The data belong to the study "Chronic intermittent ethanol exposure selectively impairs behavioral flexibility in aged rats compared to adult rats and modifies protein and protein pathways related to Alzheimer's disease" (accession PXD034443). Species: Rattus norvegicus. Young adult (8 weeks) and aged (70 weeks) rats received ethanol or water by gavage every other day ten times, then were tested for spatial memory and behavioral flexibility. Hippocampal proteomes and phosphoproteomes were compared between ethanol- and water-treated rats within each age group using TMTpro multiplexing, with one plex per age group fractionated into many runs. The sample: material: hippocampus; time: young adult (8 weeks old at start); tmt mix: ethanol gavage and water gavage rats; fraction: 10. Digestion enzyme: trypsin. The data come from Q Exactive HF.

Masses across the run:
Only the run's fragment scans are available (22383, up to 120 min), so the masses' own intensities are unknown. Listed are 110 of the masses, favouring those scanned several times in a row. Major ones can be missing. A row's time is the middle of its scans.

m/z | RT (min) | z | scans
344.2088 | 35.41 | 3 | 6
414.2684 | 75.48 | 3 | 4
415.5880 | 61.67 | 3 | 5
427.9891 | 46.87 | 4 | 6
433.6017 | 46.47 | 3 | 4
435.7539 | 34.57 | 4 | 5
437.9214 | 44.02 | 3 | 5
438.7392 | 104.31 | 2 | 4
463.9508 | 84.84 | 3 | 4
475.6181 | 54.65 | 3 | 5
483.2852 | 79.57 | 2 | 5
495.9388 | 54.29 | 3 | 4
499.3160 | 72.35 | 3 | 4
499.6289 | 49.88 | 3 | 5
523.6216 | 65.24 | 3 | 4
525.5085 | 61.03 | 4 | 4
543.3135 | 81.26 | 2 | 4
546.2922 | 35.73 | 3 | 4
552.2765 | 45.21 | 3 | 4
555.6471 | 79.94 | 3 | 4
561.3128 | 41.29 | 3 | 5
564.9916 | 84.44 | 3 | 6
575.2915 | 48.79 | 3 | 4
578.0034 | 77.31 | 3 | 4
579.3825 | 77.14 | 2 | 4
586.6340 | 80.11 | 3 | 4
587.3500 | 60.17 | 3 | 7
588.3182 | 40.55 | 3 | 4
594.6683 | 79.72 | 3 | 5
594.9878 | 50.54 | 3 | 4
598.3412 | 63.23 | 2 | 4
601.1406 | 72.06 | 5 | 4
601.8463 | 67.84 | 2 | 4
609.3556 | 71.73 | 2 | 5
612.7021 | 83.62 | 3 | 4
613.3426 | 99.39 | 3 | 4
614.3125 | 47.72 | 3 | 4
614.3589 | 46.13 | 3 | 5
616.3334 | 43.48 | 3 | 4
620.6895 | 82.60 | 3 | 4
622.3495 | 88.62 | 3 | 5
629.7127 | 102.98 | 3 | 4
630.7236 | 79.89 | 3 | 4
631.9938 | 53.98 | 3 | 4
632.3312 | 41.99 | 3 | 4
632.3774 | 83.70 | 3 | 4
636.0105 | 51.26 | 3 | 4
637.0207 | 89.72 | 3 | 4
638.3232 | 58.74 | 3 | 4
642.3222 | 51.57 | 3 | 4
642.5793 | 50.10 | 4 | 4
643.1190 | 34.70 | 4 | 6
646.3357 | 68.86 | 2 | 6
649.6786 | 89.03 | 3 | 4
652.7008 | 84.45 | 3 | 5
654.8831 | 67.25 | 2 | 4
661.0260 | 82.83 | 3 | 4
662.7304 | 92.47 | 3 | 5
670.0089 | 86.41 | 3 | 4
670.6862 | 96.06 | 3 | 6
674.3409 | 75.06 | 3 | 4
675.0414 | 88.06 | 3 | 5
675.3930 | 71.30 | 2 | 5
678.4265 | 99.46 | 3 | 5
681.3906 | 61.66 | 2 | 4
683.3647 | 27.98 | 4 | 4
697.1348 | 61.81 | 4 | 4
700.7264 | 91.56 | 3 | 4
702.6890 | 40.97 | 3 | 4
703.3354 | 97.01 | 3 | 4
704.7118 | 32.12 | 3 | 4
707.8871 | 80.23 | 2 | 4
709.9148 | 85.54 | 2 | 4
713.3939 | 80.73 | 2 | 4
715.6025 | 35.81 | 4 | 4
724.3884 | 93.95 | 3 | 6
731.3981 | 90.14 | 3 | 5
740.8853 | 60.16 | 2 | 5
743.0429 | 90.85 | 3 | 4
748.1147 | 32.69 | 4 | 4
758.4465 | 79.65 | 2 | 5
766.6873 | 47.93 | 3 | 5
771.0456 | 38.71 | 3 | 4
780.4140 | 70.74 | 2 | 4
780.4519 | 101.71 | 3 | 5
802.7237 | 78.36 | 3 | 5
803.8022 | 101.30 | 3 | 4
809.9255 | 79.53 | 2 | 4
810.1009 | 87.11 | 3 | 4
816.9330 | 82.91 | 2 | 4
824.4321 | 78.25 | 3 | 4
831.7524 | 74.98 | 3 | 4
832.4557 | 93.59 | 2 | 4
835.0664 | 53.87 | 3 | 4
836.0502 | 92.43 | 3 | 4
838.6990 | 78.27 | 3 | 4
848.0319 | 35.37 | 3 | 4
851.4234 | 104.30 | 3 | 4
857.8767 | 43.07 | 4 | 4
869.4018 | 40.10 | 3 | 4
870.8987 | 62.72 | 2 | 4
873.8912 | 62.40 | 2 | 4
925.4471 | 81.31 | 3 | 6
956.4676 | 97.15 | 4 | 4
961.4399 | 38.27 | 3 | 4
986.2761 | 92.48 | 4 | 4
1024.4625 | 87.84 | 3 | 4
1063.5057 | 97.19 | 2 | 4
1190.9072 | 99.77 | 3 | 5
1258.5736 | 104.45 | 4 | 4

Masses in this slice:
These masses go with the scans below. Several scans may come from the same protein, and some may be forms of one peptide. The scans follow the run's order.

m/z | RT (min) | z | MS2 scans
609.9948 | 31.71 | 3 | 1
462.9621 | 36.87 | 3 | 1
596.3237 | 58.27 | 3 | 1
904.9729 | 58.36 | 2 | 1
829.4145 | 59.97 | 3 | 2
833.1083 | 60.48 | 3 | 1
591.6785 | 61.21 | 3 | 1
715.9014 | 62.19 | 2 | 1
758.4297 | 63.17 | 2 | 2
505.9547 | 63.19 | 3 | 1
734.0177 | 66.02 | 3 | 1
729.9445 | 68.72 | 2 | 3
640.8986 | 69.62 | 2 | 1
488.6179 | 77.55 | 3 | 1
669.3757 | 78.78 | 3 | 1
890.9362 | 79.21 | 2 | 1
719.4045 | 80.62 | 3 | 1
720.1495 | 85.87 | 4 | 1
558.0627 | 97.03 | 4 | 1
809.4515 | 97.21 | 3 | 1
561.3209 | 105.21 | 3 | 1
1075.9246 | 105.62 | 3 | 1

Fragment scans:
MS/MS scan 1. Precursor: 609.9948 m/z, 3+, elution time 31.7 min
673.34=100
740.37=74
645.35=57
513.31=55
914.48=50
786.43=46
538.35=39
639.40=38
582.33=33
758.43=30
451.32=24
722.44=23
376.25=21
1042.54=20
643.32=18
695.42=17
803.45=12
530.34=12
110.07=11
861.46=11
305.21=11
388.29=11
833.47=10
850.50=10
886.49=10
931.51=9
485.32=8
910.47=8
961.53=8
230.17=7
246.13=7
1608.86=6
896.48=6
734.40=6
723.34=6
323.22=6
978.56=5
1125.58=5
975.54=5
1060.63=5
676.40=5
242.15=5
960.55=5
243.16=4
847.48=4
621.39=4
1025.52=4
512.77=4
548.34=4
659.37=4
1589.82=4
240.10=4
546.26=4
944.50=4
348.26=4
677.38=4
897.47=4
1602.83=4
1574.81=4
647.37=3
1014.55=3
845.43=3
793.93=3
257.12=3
Candidates, best first:
#1 [TMTpro]-AHC[Carbamidomethyl]IQQM[Oxidation]TSK[TMTpro] (high, 99%)
Protein: Septin-5 (Septin5, Q9JJM9)
Matched peaks: 110.07: Imm-H, 242.15: IQ internal, 257.12: QQ internal, 305.21: tag ion, 348.26: a_1, 376.25: b_1, 451.32: y_1, 485.32: a_2, 512.77: b_6-H2O(2+), 513.31: b_2, 538.35: y_2, 621.39: y_3-H2O, 639.40: y_3, 645.35: a_3, 673.34: b_3, 722.44: y_4-CH4SO, 758.43: a_4, 786.43: b_4, 850.50: y_5-CH4SO, 886.49: a_5, 914.48: b_5, 978.56: y_6-CH4SO, 1014.55: a_6, 1025.52: b_6-NH3, 1042.54: b_6, 1125.58: b_7-CH4SO

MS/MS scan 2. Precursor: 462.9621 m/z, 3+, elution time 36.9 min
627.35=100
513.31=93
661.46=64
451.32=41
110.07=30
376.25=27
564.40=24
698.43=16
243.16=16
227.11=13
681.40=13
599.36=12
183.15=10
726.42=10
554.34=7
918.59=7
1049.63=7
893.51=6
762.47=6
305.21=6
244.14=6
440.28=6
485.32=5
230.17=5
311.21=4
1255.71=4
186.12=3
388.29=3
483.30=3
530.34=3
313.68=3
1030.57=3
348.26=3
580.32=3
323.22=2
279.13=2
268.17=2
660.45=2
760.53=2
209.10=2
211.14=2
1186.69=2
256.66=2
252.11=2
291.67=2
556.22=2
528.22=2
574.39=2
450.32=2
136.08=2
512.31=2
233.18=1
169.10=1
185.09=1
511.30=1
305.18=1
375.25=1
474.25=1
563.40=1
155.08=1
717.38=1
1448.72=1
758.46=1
Candidates, best first:
#1 [TMTpro]-AHNVPLK[TMTpro] (high, 99%)
Protein: Formin-like 2 (Fmnl2, A0ABK0LBX3)
Matched peaks: 110.07: Imm-H, 183.15: PL-CO internal, 211.14: PL internal, 252.11: HN internal, 305.18: b_3-H2O(2+), 305.21: tag ion, 348.26: a_1, 376.25: b_1, 451.32: y_1, 485.32: a_2, 513.31: b_2, 564.40: y_2, 599.36: a_3, 627.35: b_3, 661.46: y_3, 698.43: a_4, 726.42: b_4, 760.53: y_4

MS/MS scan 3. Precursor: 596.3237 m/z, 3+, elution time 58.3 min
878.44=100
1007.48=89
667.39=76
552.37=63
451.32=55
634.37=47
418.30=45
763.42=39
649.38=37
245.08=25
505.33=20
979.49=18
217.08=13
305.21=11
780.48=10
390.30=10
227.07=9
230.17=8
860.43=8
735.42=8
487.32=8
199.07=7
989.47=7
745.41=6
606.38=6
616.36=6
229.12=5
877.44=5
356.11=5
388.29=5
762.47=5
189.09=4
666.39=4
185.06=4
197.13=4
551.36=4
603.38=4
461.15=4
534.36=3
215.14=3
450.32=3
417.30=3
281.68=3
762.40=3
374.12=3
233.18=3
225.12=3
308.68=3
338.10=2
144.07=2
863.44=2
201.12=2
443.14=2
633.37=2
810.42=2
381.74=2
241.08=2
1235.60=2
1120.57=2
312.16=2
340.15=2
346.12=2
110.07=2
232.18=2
Candidates, best first:
#1 [TMTpro]-ISEEDELDTK[TMTpro] (high, 99%)
Protein: Astrocytic phosphoprotein PEA-15 (Pea15, Q5U318)
Matched peaks: 189.09: SE-CO internal, 199.07: SE-H2O internal, 201.12: LD-CO internal, 217.08: SE internal, 227.07: ED-H2O internal, 229.12: LD internal, 245.08: ED internal, 305.21: tag ion, 346.12: SEE internal, 356.11: EED-H2O internal, 374.12: EED internal, 381.74: y_4-H2O(2+), 390.30: a_1, 418.30: b_1, 451.32: y_1, 461.15: SEED internal, 487.32: b_2-H2O, 505.33: b_2, 534.36: y_2-H2O, 552.37: y_2, 606.38: a_3, 616.36: b_3-H2O, 634.37: b_3, 649.38: y_3-H2O, 667.39: y_3, 735.42: a_4, 745.41: b_4-H2O, 762.47: y_4-H2O, 763.42: b_4, 780.48: y_4, 860.43: b_5-H2O, 878.44: b_5, 979.49: a_6, 989.47: b_6-H2O, 1007.48: b_6, 1120.57: b_7, 1235.60: b_8

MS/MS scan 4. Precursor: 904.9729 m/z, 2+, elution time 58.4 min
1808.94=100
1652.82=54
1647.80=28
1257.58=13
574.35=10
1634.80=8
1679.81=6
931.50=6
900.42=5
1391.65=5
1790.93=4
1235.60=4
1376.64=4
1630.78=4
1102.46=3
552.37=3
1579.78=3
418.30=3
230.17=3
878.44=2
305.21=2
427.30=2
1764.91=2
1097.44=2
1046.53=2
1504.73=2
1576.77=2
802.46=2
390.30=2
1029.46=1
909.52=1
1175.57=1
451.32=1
Candidates, best first:
#1 [TMTpro]-ISEEDELDTK[TMTpro] and a sodium ion in place of a proton (+21.982 Da), position not fixed by the fragments (low, 40%)
Protein: Astrocytic phosphoprotein PEA-15 (Pea15, Q5U318), if the peptide is right
Matched peaks: 305.21: tag ion, 390.30: a_1, 418.30: b_1, 451.32: y_1, 552.37: y_2, 802.46: y_4, 878.44: b_5, 931.50: y_5, 1046.53: y_6, 1175.57: y_7, 1257.58: b_8, 1391.65: y_9, 1808.94: prec

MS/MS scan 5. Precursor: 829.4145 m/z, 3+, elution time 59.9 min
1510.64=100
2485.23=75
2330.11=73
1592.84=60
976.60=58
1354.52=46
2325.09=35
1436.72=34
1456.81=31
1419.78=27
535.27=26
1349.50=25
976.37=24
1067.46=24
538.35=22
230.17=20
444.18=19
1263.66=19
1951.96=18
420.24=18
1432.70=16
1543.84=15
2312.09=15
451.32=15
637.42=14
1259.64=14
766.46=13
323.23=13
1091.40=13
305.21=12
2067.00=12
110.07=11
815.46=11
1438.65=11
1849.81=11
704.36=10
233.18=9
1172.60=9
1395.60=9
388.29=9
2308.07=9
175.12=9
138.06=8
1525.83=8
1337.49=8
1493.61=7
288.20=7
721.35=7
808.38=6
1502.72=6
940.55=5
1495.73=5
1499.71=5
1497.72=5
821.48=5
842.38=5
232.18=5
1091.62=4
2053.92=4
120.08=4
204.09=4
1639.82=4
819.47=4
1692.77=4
Candidates, best first:
#1 [TMTpro]-DDWSGSDGRDDPIEVSK[TMTpro] (high, 99%)
Protein: Nuclear pore complex protein Nup133 (Nup133, D3Z8B2)
Matched peaks: 305.21: tag ion, 420.24: b_1, 444.18: DGRD internal, 451.32: y_1, 535.27: b_2, 538.35: y_2, 637.42: y_3, 721.35: b_3, 766.46: y_4, 808.38: b_4, 976.60: y_6, 1067.46: b_7, 1091.62: y_7, 1395.60: b_10, 1419.78: y_10, 1493.61: b_11-NH3, 1510.64: b_11, 1849.81: b_14, 1951.96: y_15, 2067.00: y_16

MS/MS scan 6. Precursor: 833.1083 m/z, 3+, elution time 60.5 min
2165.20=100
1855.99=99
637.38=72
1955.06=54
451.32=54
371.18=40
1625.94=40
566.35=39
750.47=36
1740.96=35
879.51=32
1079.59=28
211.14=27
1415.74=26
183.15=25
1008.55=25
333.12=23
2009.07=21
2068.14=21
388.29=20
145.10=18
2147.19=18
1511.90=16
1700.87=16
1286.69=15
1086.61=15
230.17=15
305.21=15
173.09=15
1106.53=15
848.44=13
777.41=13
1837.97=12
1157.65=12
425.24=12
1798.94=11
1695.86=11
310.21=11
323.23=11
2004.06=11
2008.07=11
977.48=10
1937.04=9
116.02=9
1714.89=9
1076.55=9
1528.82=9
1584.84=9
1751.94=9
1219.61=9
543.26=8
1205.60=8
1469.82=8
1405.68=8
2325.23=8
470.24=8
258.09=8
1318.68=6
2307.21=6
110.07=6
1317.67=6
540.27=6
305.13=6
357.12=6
Candidates, best first:
#1 TAC[Carbamidomethyl]PLVDDNK[TMTpro]AEEIADK[TMTpro] (high, 99%)
Protein: Astrotactin-2 (Astn2, A0A096MK06)
Matched peaks: 145.10: a_2, 173.09: b_2, 183.15: PL-CO internal, 211.14: PL internal, 258.09: C[Carbamidomethyl]P internal, 305.13: a_3, 305.21: tag ion, 310.21: PLV internal, 333.12: b_3, 371.18: C[Carbamidomethyl]PL internal, 425.24: PLVD internal, 451.32: y_1, 470.24: C[Carbamidomethyl]PLV internal, 540.27: PLVDD internal, 543.26: b_5, 566.35: y_2, 637.38: y_3, 750.47: y_4, 777.41: DDNK[TMTpro] internal, 879.51: y_5, 1008.55: y_6, 1079.59: y_7, 1511.90: y_8, 1625.94: y_9, 1740.96: y_10, 1837.97: y_11-H2O, 1855.99: y_11, 1937.04: y_12-H2O, 1955.06: y_12, 2068.14: y_13, 2147.19: y_14-H2O, 2165.20: y_14, 2307.21: y_15-H2O, 2325.23: y_15

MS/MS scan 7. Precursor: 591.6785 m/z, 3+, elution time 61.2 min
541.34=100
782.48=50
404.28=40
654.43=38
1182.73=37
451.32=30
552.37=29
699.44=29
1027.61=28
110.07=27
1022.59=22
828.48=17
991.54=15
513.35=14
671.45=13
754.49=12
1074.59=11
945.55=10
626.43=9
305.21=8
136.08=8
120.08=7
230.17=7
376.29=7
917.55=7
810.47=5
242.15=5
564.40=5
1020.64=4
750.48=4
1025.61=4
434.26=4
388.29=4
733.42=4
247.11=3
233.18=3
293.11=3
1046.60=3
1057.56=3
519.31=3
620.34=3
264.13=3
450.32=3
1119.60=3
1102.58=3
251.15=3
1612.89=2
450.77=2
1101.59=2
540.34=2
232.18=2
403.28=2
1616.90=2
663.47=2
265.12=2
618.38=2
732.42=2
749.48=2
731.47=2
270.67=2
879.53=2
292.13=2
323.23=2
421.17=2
Candidates, best first:
#1 [TMTpro]-VHLQYEFTK[TMTpro] (high, 99%)
Protein: Formin-like 2 (Fmnl2, A0ABK0LBX3)
Matched peaks: 110.07: Imm-H, 120.08: Imm-F, 136.08: Imm-Y, 242.15: LQ internal, 251.15: HL internal, 264.13: QY-CO internal, 265.12: YE-CO internal, 292.13: QY internal, 293.11: YE internal, 305.21: tag ion, 376.29: a_1, 404.28: b_1, 421.17: QYE internal, 451.32: y_1, 513.35: a_2, 541.34: b_2, 552.37: y_2, 626.43: a_3, 654.43: b_3, 699.44: y_3, 754.49: a_4, 782.48: b_4, 810.47: y_4-H2O, 828.48: y_4, 917.55: a_5, 945.55: b_5, 991.54: y_5, 1046.60: a_6, 1057.56: b_6-NH3, 1074.59: b_6, 1101.59: y_6-H2O, 1102.58: y_6-NH3, 1119.60: y_6

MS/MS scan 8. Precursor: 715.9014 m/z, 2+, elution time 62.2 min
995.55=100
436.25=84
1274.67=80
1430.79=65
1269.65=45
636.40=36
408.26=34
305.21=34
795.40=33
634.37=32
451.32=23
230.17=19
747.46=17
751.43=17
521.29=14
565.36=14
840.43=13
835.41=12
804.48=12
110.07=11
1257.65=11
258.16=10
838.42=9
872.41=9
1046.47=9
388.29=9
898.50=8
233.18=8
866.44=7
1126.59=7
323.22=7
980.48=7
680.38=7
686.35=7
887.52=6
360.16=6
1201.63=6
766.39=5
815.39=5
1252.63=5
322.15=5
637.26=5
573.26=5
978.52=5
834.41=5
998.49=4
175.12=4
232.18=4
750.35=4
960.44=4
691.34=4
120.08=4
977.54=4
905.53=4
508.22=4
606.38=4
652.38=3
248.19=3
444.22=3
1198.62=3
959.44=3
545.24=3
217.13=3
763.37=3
Candidates, best first:
#1 [TMTpro]-MPFDANK[TMTpro] (high, 99%)
Protein: Beta-catenin-like protein 1 (Ctnnbl1, Q4V8K2)
Matched peaks: 120.08: Imm-F, 305.21: tag ion, 360.16: PFD internal, 408.26: a_1, 436.25: b_1, 451.32: y_1, 545.24: PFDAN internal, 565.36: y_2, 636.40: y_3, 652.38: a_3, 680.38: b_3, 751.43: y_4, 795.40: b_4, 866.44: b_5, 898.50: y_5, 977.54: y_6-H2O, 978.52: y_6-NH3, 980.48: b_6, 995.55: y_6, 1430.79: prec

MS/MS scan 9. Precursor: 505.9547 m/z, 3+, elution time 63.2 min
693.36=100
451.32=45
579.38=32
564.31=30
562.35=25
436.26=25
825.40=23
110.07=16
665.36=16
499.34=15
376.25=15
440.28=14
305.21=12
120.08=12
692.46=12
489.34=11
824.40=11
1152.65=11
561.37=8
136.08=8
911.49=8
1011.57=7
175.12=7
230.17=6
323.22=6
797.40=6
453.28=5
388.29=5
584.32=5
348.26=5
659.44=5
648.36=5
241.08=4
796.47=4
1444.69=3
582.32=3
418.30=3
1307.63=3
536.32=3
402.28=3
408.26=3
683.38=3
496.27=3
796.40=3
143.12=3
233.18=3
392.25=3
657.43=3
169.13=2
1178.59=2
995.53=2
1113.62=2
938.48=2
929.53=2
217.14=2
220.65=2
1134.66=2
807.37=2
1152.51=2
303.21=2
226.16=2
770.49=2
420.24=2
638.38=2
Candidates, best first:
#1 [TMTpro]-MQEMLQK[TMTpro] (high, 99%)
Protein: Septin-5 (Septin5, Q9JJM9)
Matched peaks: 226.16: y_1(2+), 305.21: tag ion, 408.26: a_1, 436.26: b_1, 451.32: y_1, 536.32: a_2, 561.37: y_2-H2O, 562.35: y_2-NH3, 564.31: b_2, 579.38: y_2, 665.36: a_3, 692.46: y_3, 693.36: b_3, 796.40: a_4, 807.37: b_4-NH3, 824.40: b_4

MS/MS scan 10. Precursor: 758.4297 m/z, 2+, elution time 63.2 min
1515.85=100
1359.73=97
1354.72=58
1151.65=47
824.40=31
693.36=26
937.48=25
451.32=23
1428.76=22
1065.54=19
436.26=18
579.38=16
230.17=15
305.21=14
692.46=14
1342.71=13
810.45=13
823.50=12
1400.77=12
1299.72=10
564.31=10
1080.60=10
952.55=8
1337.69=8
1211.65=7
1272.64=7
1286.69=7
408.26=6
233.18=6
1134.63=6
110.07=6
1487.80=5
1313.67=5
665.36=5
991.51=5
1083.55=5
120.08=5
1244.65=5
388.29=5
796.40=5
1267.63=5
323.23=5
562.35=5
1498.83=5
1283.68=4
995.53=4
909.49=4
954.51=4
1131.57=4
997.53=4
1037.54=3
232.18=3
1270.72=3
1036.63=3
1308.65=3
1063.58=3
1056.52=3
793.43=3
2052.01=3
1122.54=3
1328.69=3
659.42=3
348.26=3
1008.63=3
The same neutral mass as scan 9, in a different charge state and at about the same time. The peaks in common include scan 9's b_1, b_2, b_3, b_4, y_1, y_2 and y_3.
Candidates, best first:
#1 [TMTpro]-MQEMLQK[TMTpro] (high, 99%)
Protein: Septin-5 (Septin5, Q9JJM9)
Matched peaks: 305.21: tag ion, 408.26: a_1, 436.26: b_1, 451.32: y_1, 562.35: y_2-NH3, 564.31: b_2, 579.38: y_2, 665.36: a_3, 692.46: y_3, 693.36: b_3, 796.40: a_4, 823.50: y_4, 824.40: b_4, 909.49: a_5, 937.48: b_5, 952.55: y_5, 1037.54: a_6, 1063.58: y_6-NH3, 1065.54: b_6, 1080.60: y_6, 1515.85: prec

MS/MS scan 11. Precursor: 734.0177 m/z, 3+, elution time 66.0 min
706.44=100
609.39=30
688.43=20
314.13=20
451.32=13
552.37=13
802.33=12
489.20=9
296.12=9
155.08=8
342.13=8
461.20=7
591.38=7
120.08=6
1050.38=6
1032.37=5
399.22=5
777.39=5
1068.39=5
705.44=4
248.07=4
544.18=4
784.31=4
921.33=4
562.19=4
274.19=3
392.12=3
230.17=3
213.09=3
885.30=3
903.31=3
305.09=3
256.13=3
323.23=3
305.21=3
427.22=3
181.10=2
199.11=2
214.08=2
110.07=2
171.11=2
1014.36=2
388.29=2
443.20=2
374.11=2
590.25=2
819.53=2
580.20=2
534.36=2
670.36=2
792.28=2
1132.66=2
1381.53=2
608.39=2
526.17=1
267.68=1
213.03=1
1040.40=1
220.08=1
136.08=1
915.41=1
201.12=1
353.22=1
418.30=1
Candidates, best first:
#1 SC[Carbamidomethyl]GSSTPDEFPTDIPGTK[TMTpro] (high, 99%)
Protein: Eukaryotic translation initiation factor 2 subunit 3, X-linked (Eif2s3, P81795)
Matched peaks: 120.08: Imm-F, 155.08: PG internal, 171.11: TP-CO internal, 181.10: TP-H2O internal, 199.11: TP internal, 213.09: PD internal, 220.08: a_2, 248.07: b_2, 256.13: PGT internal, 267.68: y_2-H2O(2+), 296.12: TPD-H2O internal, 305.09: b_3, 305.21: tag ion, 314.13: TPD internal, 342.13: PDE internal, 374.11: b_4-H2O, 392.12: b_4, 427.22: PTDI internal, 451.32: y_1, 461.20: FPTD internal, 489.20: PDEF internal, 534.36: y_2-H2O, 552.37: y_2, 562.19: b_6-H2O, 580.20: b_6, 591.38: y_3-H2O, 609.39: y_3, 688.43: y_4-H2O, 706.44: y_4, 792.28: b_8, 819.53: y_5, 903.31: b_9-H2O, 921.33: b_9, 1040.40: a_10, 1050.38: b_10-H2O, 1068.39: b_10, 1132.66: y_8, 1381.53: b_13

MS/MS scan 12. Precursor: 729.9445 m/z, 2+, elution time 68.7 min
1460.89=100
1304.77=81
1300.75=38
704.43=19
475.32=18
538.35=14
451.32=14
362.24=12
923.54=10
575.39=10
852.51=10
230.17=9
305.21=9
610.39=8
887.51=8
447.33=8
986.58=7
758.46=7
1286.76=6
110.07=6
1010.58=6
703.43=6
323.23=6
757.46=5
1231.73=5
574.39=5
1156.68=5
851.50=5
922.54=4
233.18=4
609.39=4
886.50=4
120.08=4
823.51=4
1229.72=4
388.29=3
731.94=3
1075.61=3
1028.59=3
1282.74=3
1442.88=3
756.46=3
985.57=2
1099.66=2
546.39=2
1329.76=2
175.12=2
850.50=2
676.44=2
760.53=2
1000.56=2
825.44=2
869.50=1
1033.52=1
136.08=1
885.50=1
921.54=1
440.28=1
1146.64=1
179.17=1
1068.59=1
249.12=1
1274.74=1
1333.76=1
Candidates, best first:
#1 [TMTpro]-GIVEFASK[TMTpro] (fairly high, 90%)
Protein: Splicing factor proline and glutamine rich (Sfpq, A0ABZ3NND6)
Matched peaks: 120.08: Imm-F, 305.21: tag ion, 362.24: b_1, 447.33: a_2, 451.32: y_1, 475.32: b_2, 538.35: y_2, 546.39: a_3, 574.39: b_3, 609.39: y_3, 703.43: b_4, 756.46: y_4, 850.50: b_5, 885.50: y_5, 921.54: b_6

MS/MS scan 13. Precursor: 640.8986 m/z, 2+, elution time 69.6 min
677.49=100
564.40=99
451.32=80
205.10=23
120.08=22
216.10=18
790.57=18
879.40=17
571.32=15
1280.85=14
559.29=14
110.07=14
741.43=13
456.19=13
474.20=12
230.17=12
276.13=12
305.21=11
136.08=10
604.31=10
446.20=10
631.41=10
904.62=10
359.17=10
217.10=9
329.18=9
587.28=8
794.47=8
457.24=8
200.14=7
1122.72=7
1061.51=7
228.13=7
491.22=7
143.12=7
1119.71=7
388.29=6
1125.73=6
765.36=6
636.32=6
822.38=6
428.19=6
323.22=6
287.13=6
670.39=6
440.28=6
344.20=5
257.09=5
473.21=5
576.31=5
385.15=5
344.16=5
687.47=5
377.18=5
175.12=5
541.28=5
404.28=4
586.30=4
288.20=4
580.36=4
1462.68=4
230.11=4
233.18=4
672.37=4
Candidates, best first:
#1 FGATNIILK[TMTpro] (high, 99%)
Protein: Lysophosphatidylglycerol acyltransferase 1 (Lpgat1, F1LTX8)
Matched peaks: 120.08: Imm-F, 200.14: NI-CO internal, 205.10: b_2, 216.10: TN internal, 228.13: NI internal, 230.11: GAT internal, 276.13: b_3, 287.13: ATN internal, 305.21: tag ion, 329.18: TNI internal, 344.16: GATN internal, 359.17: b_4-H2O, 377.18: b_4, 451.32: y_1, 473.21: b_5-H2O, 474.20: b_5-NH3, 491.22: b_5, 564.40: y_2, 576.31: a_6, 586.30: b_6-H2O, 587.28: b_6-NH3, 604.31: b_6, 677.49: y_3, 790.57: y_4, 904.62: y_5

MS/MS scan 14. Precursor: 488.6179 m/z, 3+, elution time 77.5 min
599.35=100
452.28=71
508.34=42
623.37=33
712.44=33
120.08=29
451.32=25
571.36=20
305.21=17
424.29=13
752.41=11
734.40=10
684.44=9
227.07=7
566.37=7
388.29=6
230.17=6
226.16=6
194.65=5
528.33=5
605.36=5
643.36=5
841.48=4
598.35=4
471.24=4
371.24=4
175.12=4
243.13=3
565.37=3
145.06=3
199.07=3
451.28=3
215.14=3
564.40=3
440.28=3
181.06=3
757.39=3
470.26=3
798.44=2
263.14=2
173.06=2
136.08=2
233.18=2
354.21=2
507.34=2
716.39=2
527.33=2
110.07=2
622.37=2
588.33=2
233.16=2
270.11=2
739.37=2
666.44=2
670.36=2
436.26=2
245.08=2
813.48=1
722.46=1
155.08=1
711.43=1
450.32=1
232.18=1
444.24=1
Candidates, best first:
#1 [TMTpro]-FFLEN[Deamidated]GK[TMTpro] (high, 99%)
Protein: Synaptic vesicle glycoprotein 2A (Sv2a, Q02563)
Matched peaks: 120.08: Imm-F, 145.06: N[Deamidated]G-CO internal, 173.06: N[Deamidated]G internal, 215.14: LE-CO internal, 226.16: y_1(2+), 227.07: EN[Deamidated]-H2O internal, 243.13: LE internal, 245.08: EN[Deamidated] internal, 305.21: tag ion, 424.29: a_1, 451.32: y_1, 452.28: b_1, 508.34: y_2, 571.36: a_2, 599.35: b_2, 605.36: y_3-H2O, 623.37: y_3, 684.44: a_3, 712.44: b_3, 734.40: y_4-H2O, 752.41: y_4, 813.48: a_4, 841.48: b_4

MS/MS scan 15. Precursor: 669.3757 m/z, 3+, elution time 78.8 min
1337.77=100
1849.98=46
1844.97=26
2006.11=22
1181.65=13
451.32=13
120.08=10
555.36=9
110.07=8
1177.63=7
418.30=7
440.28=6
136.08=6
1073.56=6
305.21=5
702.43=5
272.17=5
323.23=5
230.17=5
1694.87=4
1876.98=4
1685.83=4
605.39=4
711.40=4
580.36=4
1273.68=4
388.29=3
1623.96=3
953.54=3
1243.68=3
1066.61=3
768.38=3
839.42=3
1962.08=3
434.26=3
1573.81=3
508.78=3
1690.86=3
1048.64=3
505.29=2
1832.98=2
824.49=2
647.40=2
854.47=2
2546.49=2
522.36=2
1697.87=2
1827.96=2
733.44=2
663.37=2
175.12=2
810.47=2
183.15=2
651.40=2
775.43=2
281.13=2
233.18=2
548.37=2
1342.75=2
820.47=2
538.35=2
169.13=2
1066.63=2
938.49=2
Candidates, best first: no confident match

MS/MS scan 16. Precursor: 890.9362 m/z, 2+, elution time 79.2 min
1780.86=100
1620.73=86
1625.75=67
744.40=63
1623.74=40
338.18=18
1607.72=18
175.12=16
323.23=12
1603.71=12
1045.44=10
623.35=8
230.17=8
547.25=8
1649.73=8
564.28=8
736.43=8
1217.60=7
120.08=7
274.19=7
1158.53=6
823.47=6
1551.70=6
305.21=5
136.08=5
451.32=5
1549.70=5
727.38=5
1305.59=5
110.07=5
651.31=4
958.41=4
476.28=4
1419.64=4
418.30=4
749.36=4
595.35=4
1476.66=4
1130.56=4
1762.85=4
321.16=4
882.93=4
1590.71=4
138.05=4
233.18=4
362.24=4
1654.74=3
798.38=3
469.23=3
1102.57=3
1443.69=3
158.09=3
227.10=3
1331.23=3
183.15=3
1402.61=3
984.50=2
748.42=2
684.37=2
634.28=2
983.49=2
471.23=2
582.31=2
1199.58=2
Candidates, best first:
#1 [TMTpro]-GNFLSC[Carbamidomethyl]FSPEYR (high, 99%)
Protein: Synaptic vesicle glycoprotein 2A (Sv2a, Q02563)
Matched peaks: 120.08: Imm-F, 136.08: Imm-Y, 158.09: y_1-NH3, 175.12: y_1, 305.21: tag ion, 321.16: y_2-NH3, 338.18: y_2, 362.24: b_1, 476.28: b_2, 547.25: y_4-NH3, 564.28: y_4, 595.35: a_3, 623.35: b_3, 634.28: y_5-NH3, 651.31: y_5, 736.43: b_4, 798.38: y_6, 823.47: b_5, 958.41: y_7, 983.49: b_6, 984.50: b_6 13C, 1045.44: y_8, 1102.57: a_7, 1130.56: b_7, 1158.53: y_9, 1199.58: b_8-H2O, 1217.60: b_8, 1305.59: y_10, 1402.61: y_11-NH3, 1419.64: y_11, 1443.69: b_10, 1780.86: prec

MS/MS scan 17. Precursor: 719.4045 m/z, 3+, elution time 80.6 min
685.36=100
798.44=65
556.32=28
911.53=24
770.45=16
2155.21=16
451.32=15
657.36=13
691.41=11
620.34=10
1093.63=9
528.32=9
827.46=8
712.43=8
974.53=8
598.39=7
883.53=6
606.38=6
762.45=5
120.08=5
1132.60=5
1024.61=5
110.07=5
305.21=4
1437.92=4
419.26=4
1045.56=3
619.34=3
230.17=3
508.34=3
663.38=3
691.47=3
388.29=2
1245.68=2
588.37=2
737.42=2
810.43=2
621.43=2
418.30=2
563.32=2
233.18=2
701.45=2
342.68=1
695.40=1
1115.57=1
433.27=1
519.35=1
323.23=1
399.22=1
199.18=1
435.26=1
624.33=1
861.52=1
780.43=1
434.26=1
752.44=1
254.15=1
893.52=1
Candidates, best first:
#1 [TMTpro]-GGHEIILSAFDNFK[TMTpro] (high, 99%)
Protein: Formin-like 2 (Fmnl2, A0ABK0LBX3)
Matched peaks: 110.07: Imm-H, 120.08: Imm-F, 305.21: tag ion, 419.26: b_2, 451.32: y_1, 528.32: a_3, 556.32: b_3, 598.39: y_2, 657.36: a_4, 685.36: b_4, 695.40: y_3-NH3, 712.43: y_3, 770.45: a_5, 780.43: b_5-H2O, 798.44: b_5, 810.43: y_4-NH3, 827.46: y_4, 883.53: a_6, 893.52: b_6-H2O, 911.53: b_6, 974.53: y_5, 1024.61: b_7, 1045.56: y_6, 1093.63: b_8-H2O, 1115.57: y_7-NH3, 1132.60: y_7, 1245.68: y_8

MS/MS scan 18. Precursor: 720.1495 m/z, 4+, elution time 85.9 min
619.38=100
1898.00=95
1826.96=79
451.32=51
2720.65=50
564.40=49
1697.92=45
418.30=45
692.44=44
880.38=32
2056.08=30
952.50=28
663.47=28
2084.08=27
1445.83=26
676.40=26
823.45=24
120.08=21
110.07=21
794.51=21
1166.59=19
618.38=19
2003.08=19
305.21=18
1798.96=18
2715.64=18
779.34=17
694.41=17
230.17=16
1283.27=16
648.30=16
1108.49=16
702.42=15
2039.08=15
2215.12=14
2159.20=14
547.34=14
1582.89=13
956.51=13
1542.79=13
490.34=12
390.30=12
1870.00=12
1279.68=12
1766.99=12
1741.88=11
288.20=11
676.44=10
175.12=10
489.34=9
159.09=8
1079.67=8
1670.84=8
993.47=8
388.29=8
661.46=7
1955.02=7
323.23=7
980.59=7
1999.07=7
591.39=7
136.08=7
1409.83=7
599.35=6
Candidates, best first:
#1 [TMTpro]-FFLEN[Deamidated]GK[TMTpro]HDEAWMVLK[TMTpro] (high, 98%)
Protein: Synaptic vesicle glycoprotein 2A (Sv2a, Q02563)
Matched peaks: 110.07: Imm-H, 120.08: Imm-F, 159.09: Imm-W, 305.21: tag ion, 451.32: y_1, 564.40: y_2, 599.35: b_2, 663.47: y_3, 794.51: y_4, 956.51: b_5, 980.59: y_5, 1445.83: b_7, 1582.89: b_8, 1697.92: b_9, 1798.96: a_10, 1826.96: b_10, 1870.00: a_11, 1898.00: b_11, 2056.08: a_12, 2084.08: b_12, 2215.12: b_13

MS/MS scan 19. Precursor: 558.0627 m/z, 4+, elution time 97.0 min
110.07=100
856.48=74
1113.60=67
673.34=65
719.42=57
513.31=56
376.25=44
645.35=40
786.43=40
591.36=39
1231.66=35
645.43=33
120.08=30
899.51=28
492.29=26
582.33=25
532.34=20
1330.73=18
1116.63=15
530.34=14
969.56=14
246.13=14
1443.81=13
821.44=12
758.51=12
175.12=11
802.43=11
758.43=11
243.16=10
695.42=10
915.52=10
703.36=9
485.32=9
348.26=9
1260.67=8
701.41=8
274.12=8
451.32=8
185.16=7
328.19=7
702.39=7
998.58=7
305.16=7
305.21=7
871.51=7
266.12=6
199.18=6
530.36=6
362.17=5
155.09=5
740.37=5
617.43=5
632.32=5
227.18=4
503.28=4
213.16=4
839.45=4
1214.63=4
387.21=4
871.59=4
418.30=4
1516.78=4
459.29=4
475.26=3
Candidates, best first:
#1 [TMTpro]-AHC[Carbamidomethyl]LLVDFLHQVGLFR (high, 99%)
Protein: Nuclear pore complex protein Nup133 (Nup133, D3Z8B2)
Matched peaks: 110.07: Imm-H, 120.08: Imm-F, 175.12: y_1, 185.16: LV-CO internal, 199.18: LL-CO internal, 213.16: LV internal, 227.18: LL internal, 246.13: C[Carbamidomethyl]L-CO internal, 266.12: HQ internal, 274.12: C[Carbamidomethyl]L internal, 305.16: y_2-NH3, 305.21: tag ion, 328.19: LVD internal, 348.26: a_1, 362.17: VDF internal, 376.25: b_1, 387.21: C[Carbamidomethyl]LL internal, 475.26: LVDF internal, 485.32: a_2, 492.29: y_4, 513.31: b_2, 591.36: y_5, 645.35: a_3, 673.34: b_3, 702.39: y_6-NH3, 719.42: y_6, 758.43: a_4, 786.43: b_4, 839.45: y_7-NH3, 856.48: y_7, 871.51: a_5, 899.51: b_5, 969.56: y_8, 998.58: b_6, 1113.60: b_7, 1116.63: y_9, 1214.63: y_10-NH3, 1231.66: y_10, 1260.67: b_8, 1330.73: y_11, 1443.81: y_12

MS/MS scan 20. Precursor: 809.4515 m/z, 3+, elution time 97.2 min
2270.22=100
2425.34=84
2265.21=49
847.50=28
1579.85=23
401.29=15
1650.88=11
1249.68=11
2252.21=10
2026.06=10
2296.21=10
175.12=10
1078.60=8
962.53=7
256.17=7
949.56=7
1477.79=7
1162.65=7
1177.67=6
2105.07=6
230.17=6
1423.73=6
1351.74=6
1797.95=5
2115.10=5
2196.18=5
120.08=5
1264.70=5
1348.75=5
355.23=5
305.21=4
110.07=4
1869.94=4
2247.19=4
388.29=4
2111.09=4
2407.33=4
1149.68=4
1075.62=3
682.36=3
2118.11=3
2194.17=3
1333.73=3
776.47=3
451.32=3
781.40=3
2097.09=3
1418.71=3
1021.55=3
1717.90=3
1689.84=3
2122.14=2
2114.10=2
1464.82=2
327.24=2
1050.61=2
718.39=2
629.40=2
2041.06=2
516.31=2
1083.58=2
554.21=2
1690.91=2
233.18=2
Candidates, best first: unknown

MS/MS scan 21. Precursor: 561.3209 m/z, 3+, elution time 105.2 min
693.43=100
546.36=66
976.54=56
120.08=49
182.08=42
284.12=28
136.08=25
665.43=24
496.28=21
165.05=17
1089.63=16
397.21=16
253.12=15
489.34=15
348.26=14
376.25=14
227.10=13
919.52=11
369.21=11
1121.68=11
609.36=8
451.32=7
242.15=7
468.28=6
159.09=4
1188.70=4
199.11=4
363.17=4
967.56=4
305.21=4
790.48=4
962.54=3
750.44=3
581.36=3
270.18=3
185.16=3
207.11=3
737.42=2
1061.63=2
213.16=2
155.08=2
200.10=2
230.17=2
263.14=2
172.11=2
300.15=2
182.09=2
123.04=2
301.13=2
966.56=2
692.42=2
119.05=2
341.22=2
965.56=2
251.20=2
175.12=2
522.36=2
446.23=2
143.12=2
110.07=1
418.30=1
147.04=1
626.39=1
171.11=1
Candidates, best first:
#1 [TMTpro]-ALGFPEGLVIQAY (high, 99%)
Protein: UV excision repair protein RAD23 homolog B (Rad23b, Q4KMA2)
Matched peaks: 120.08: Imm-F, 136.08: Imm-Y, 143.12: LG-CO internal, 171.11: LG internal, 172.11: QA-CO internal, 182.08: y_1, 185.16: LV-CO internal, 199.11: PE-CO internal, 200.10: QA internal, 213.16: LV internal, 227.10: PE internal, 242.15: IQ internal, 253.12: y_2, 270.18: GLV internal, 284.12: PEG internal, 300.15: EGL internal, 305.21: tag ion, 341.22: VIQ internal, 348.26: a_1, 363.17: y_3-H2O, 376.25: b_1, 397.21: PEGL internal, 489.34: b_2, 496.28: PEGLV internal, 546.36: b_3, 609.36: PEGLVI internal, 665.43: a_4, 693.43: b_4, 790.48: b_5, 919.52: b_6, 976.54: b_7, 1061.63: a_8, 1089.63: b_8, 1188.70: b_9

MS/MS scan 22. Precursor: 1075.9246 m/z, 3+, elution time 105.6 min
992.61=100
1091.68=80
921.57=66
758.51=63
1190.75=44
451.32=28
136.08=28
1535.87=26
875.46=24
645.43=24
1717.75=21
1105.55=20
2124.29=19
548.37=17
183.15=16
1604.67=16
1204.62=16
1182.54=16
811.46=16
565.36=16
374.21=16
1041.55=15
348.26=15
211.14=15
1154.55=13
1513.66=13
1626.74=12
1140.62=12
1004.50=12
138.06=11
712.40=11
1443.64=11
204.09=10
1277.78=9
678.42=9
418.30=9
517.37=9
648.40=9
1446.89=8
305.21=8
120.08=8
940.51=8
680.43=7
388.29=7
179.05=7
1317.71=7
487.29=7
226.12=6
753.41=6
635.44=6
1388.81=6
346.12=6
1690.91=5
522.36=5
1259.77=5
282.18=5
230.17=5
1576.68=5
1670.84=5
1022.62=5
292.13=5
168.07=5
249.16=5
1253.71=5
Candidates, best first:
#1 [TMTpro]-LVQLYAVVSEEPIYIVTEYM[Oxidation]NK[TMTpro] (high, 99%)
Protein: Tyrosine-protein kinase Fyn (Fyn, Q62844) (or a close relative)
Matched peaks: 136.08: Imm-Y, 183.15: PI-CO internal, 211.14: PI internal, 305.21: tag ion, 346.12: SEE internal, 374.21: PIY internal, 418.30: b_1, 451.32: y_1, 487.29: PIYI internal, 517.37: b_2, 565.36: y_2, 645.43: b_3, 648.40: y_3-CH4SO, 712.40: y_3, 758.51: b_4, 811.46: y_4-CH4SO, 875.46: y_4, 921.57: b_5, 940.51: y_5-CH4SO, 992.61: b_6, 1004.50: y_5, 1041.55: y_6-CH4SO, 1091.68: b_7, 1105.55: y_6, 1140.62: y_7-CH4SO, 1190.75: b_8, 1204.62: y_7, 1253.71: y_8-CH4SO, 1259.77: b_9-H2O, 1277.78: b_9, 1317.71: y_8, 1388.81: b_10-H2O, 1535.87: b_11, 1690.91: y_11

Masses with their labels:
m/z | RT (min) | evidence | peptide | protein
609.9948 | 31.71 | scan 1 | [TMTpro]-AHC[Carbamidomethyl]IQQM[Oxidation]TSK[TMTpro] | Septin5
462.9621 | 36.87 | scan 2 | [TMTpro]-AHNVPLK[TMTpro] | Fmnl2
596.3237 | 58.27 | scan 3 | [TMTpro]-ISEEDELDTK[TMTpro] | Pea15
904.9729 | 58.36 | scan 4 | [TMTpro]-ISEEDELDTK[TMTpro] with a sodium ion in place of a proton (+21.982 Da); the site is not settled (only a guess) | Pea15, if the peptide is right
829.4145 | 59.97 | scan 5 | [TMTpro]-DDWSGSDGRDDPIEVSK[TMTpro] | Nup133
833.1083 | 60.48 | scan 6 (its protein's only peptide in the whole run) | TAC[Carbamidomethyl]PLVDDNK[TMTpro]AEEIADK[TMTpro] | Astn2 (rests on one peptide)
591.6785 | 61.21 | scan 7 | [TMTpro]-VHLQYEFTK[TMTpro] | Fmnl2
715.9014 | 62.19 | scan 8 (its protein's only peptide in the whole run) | [TMTpro]-MPFDANK[TMTpro] | Ctnnbl1 (rests on one peptide)
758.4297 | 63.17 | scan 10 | [TMTpro]-MQEMLQK[TMTpro] | Septin5
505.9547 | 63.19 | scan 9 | [TMTpro]-MQEMLQK[TMTpro] | Septin5
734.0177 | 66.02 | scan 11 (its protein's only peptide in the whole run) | SC[Carbamidomethyl]GSSTPDEFPTDIPGTK[TMTpro] | Eif2s3 (rests on one peptide)
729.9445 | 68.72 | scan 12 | [TMTpro]-GIVEFASK[TMTpro] | Sfpq
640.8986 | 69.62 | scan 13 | FGATNIILK[TMTpro] | Lpgat1
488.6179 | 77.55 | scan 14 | [TMTpro]-FFLEN[Deamidated]GK[TMTpro] | Sv2a
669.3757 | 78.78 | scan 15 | not assigned | -
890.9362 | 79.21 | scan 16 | [TMTpro]-GNFLSC[Carbamidomethyl]FSPEYR | Sv2a
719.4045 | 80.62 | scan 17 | [TMTpro]-GGHEIILSAFDNFK[TMTpro] | Fmnl2
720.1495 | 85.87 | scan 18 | [TMTpro]-FFLEN[Deamidated]GK[TMTpro]HDEAWMVLK[TMTpro] | Sv2a
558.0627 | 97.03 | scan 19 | [TMTpro]-AHC[Carbamidomethyl]LLVDFLHQVGLFR | Nup133
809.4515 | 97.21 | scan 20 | not assigned | -
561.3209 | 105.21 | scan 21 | [TMTpro]-ALGFPEGLVIQAY | Rad23b
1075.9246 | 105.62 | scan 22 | [TMTpro]-LVQLYAVVSEEPIYIVTEYM[Oxidation]NK[TMTpro] | Fyn (or a close relative)

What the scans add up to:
- Scans 1, 9 and 10: 2 peptides of Septin-5 (Septin5, Q9JJM9). These scans cover residues 309-318 and 355-361 of its 369 residues.
- Scans 2, 7 and 17: 3 peptides of Formin-like 2 (Fmnl2, A0ABK0LBX3). These scans cover residues 16-22, 278-291 and 338-346 of its 1098 residues.
- Scans 5 and 19: 2 peptides of Nuclear pore complex protein Nup133 (Nup133, D3Z8B2). These scans cover residues 605-620 and 1079-1095 of its 1154 residues.
- Scans 14, 16 and 18: 3 peptides of Synaptic vesicle glycoprotein 2A (Sv2a, Q02563). These scans cover residues 360-375 and 433-444 of its 742 residues.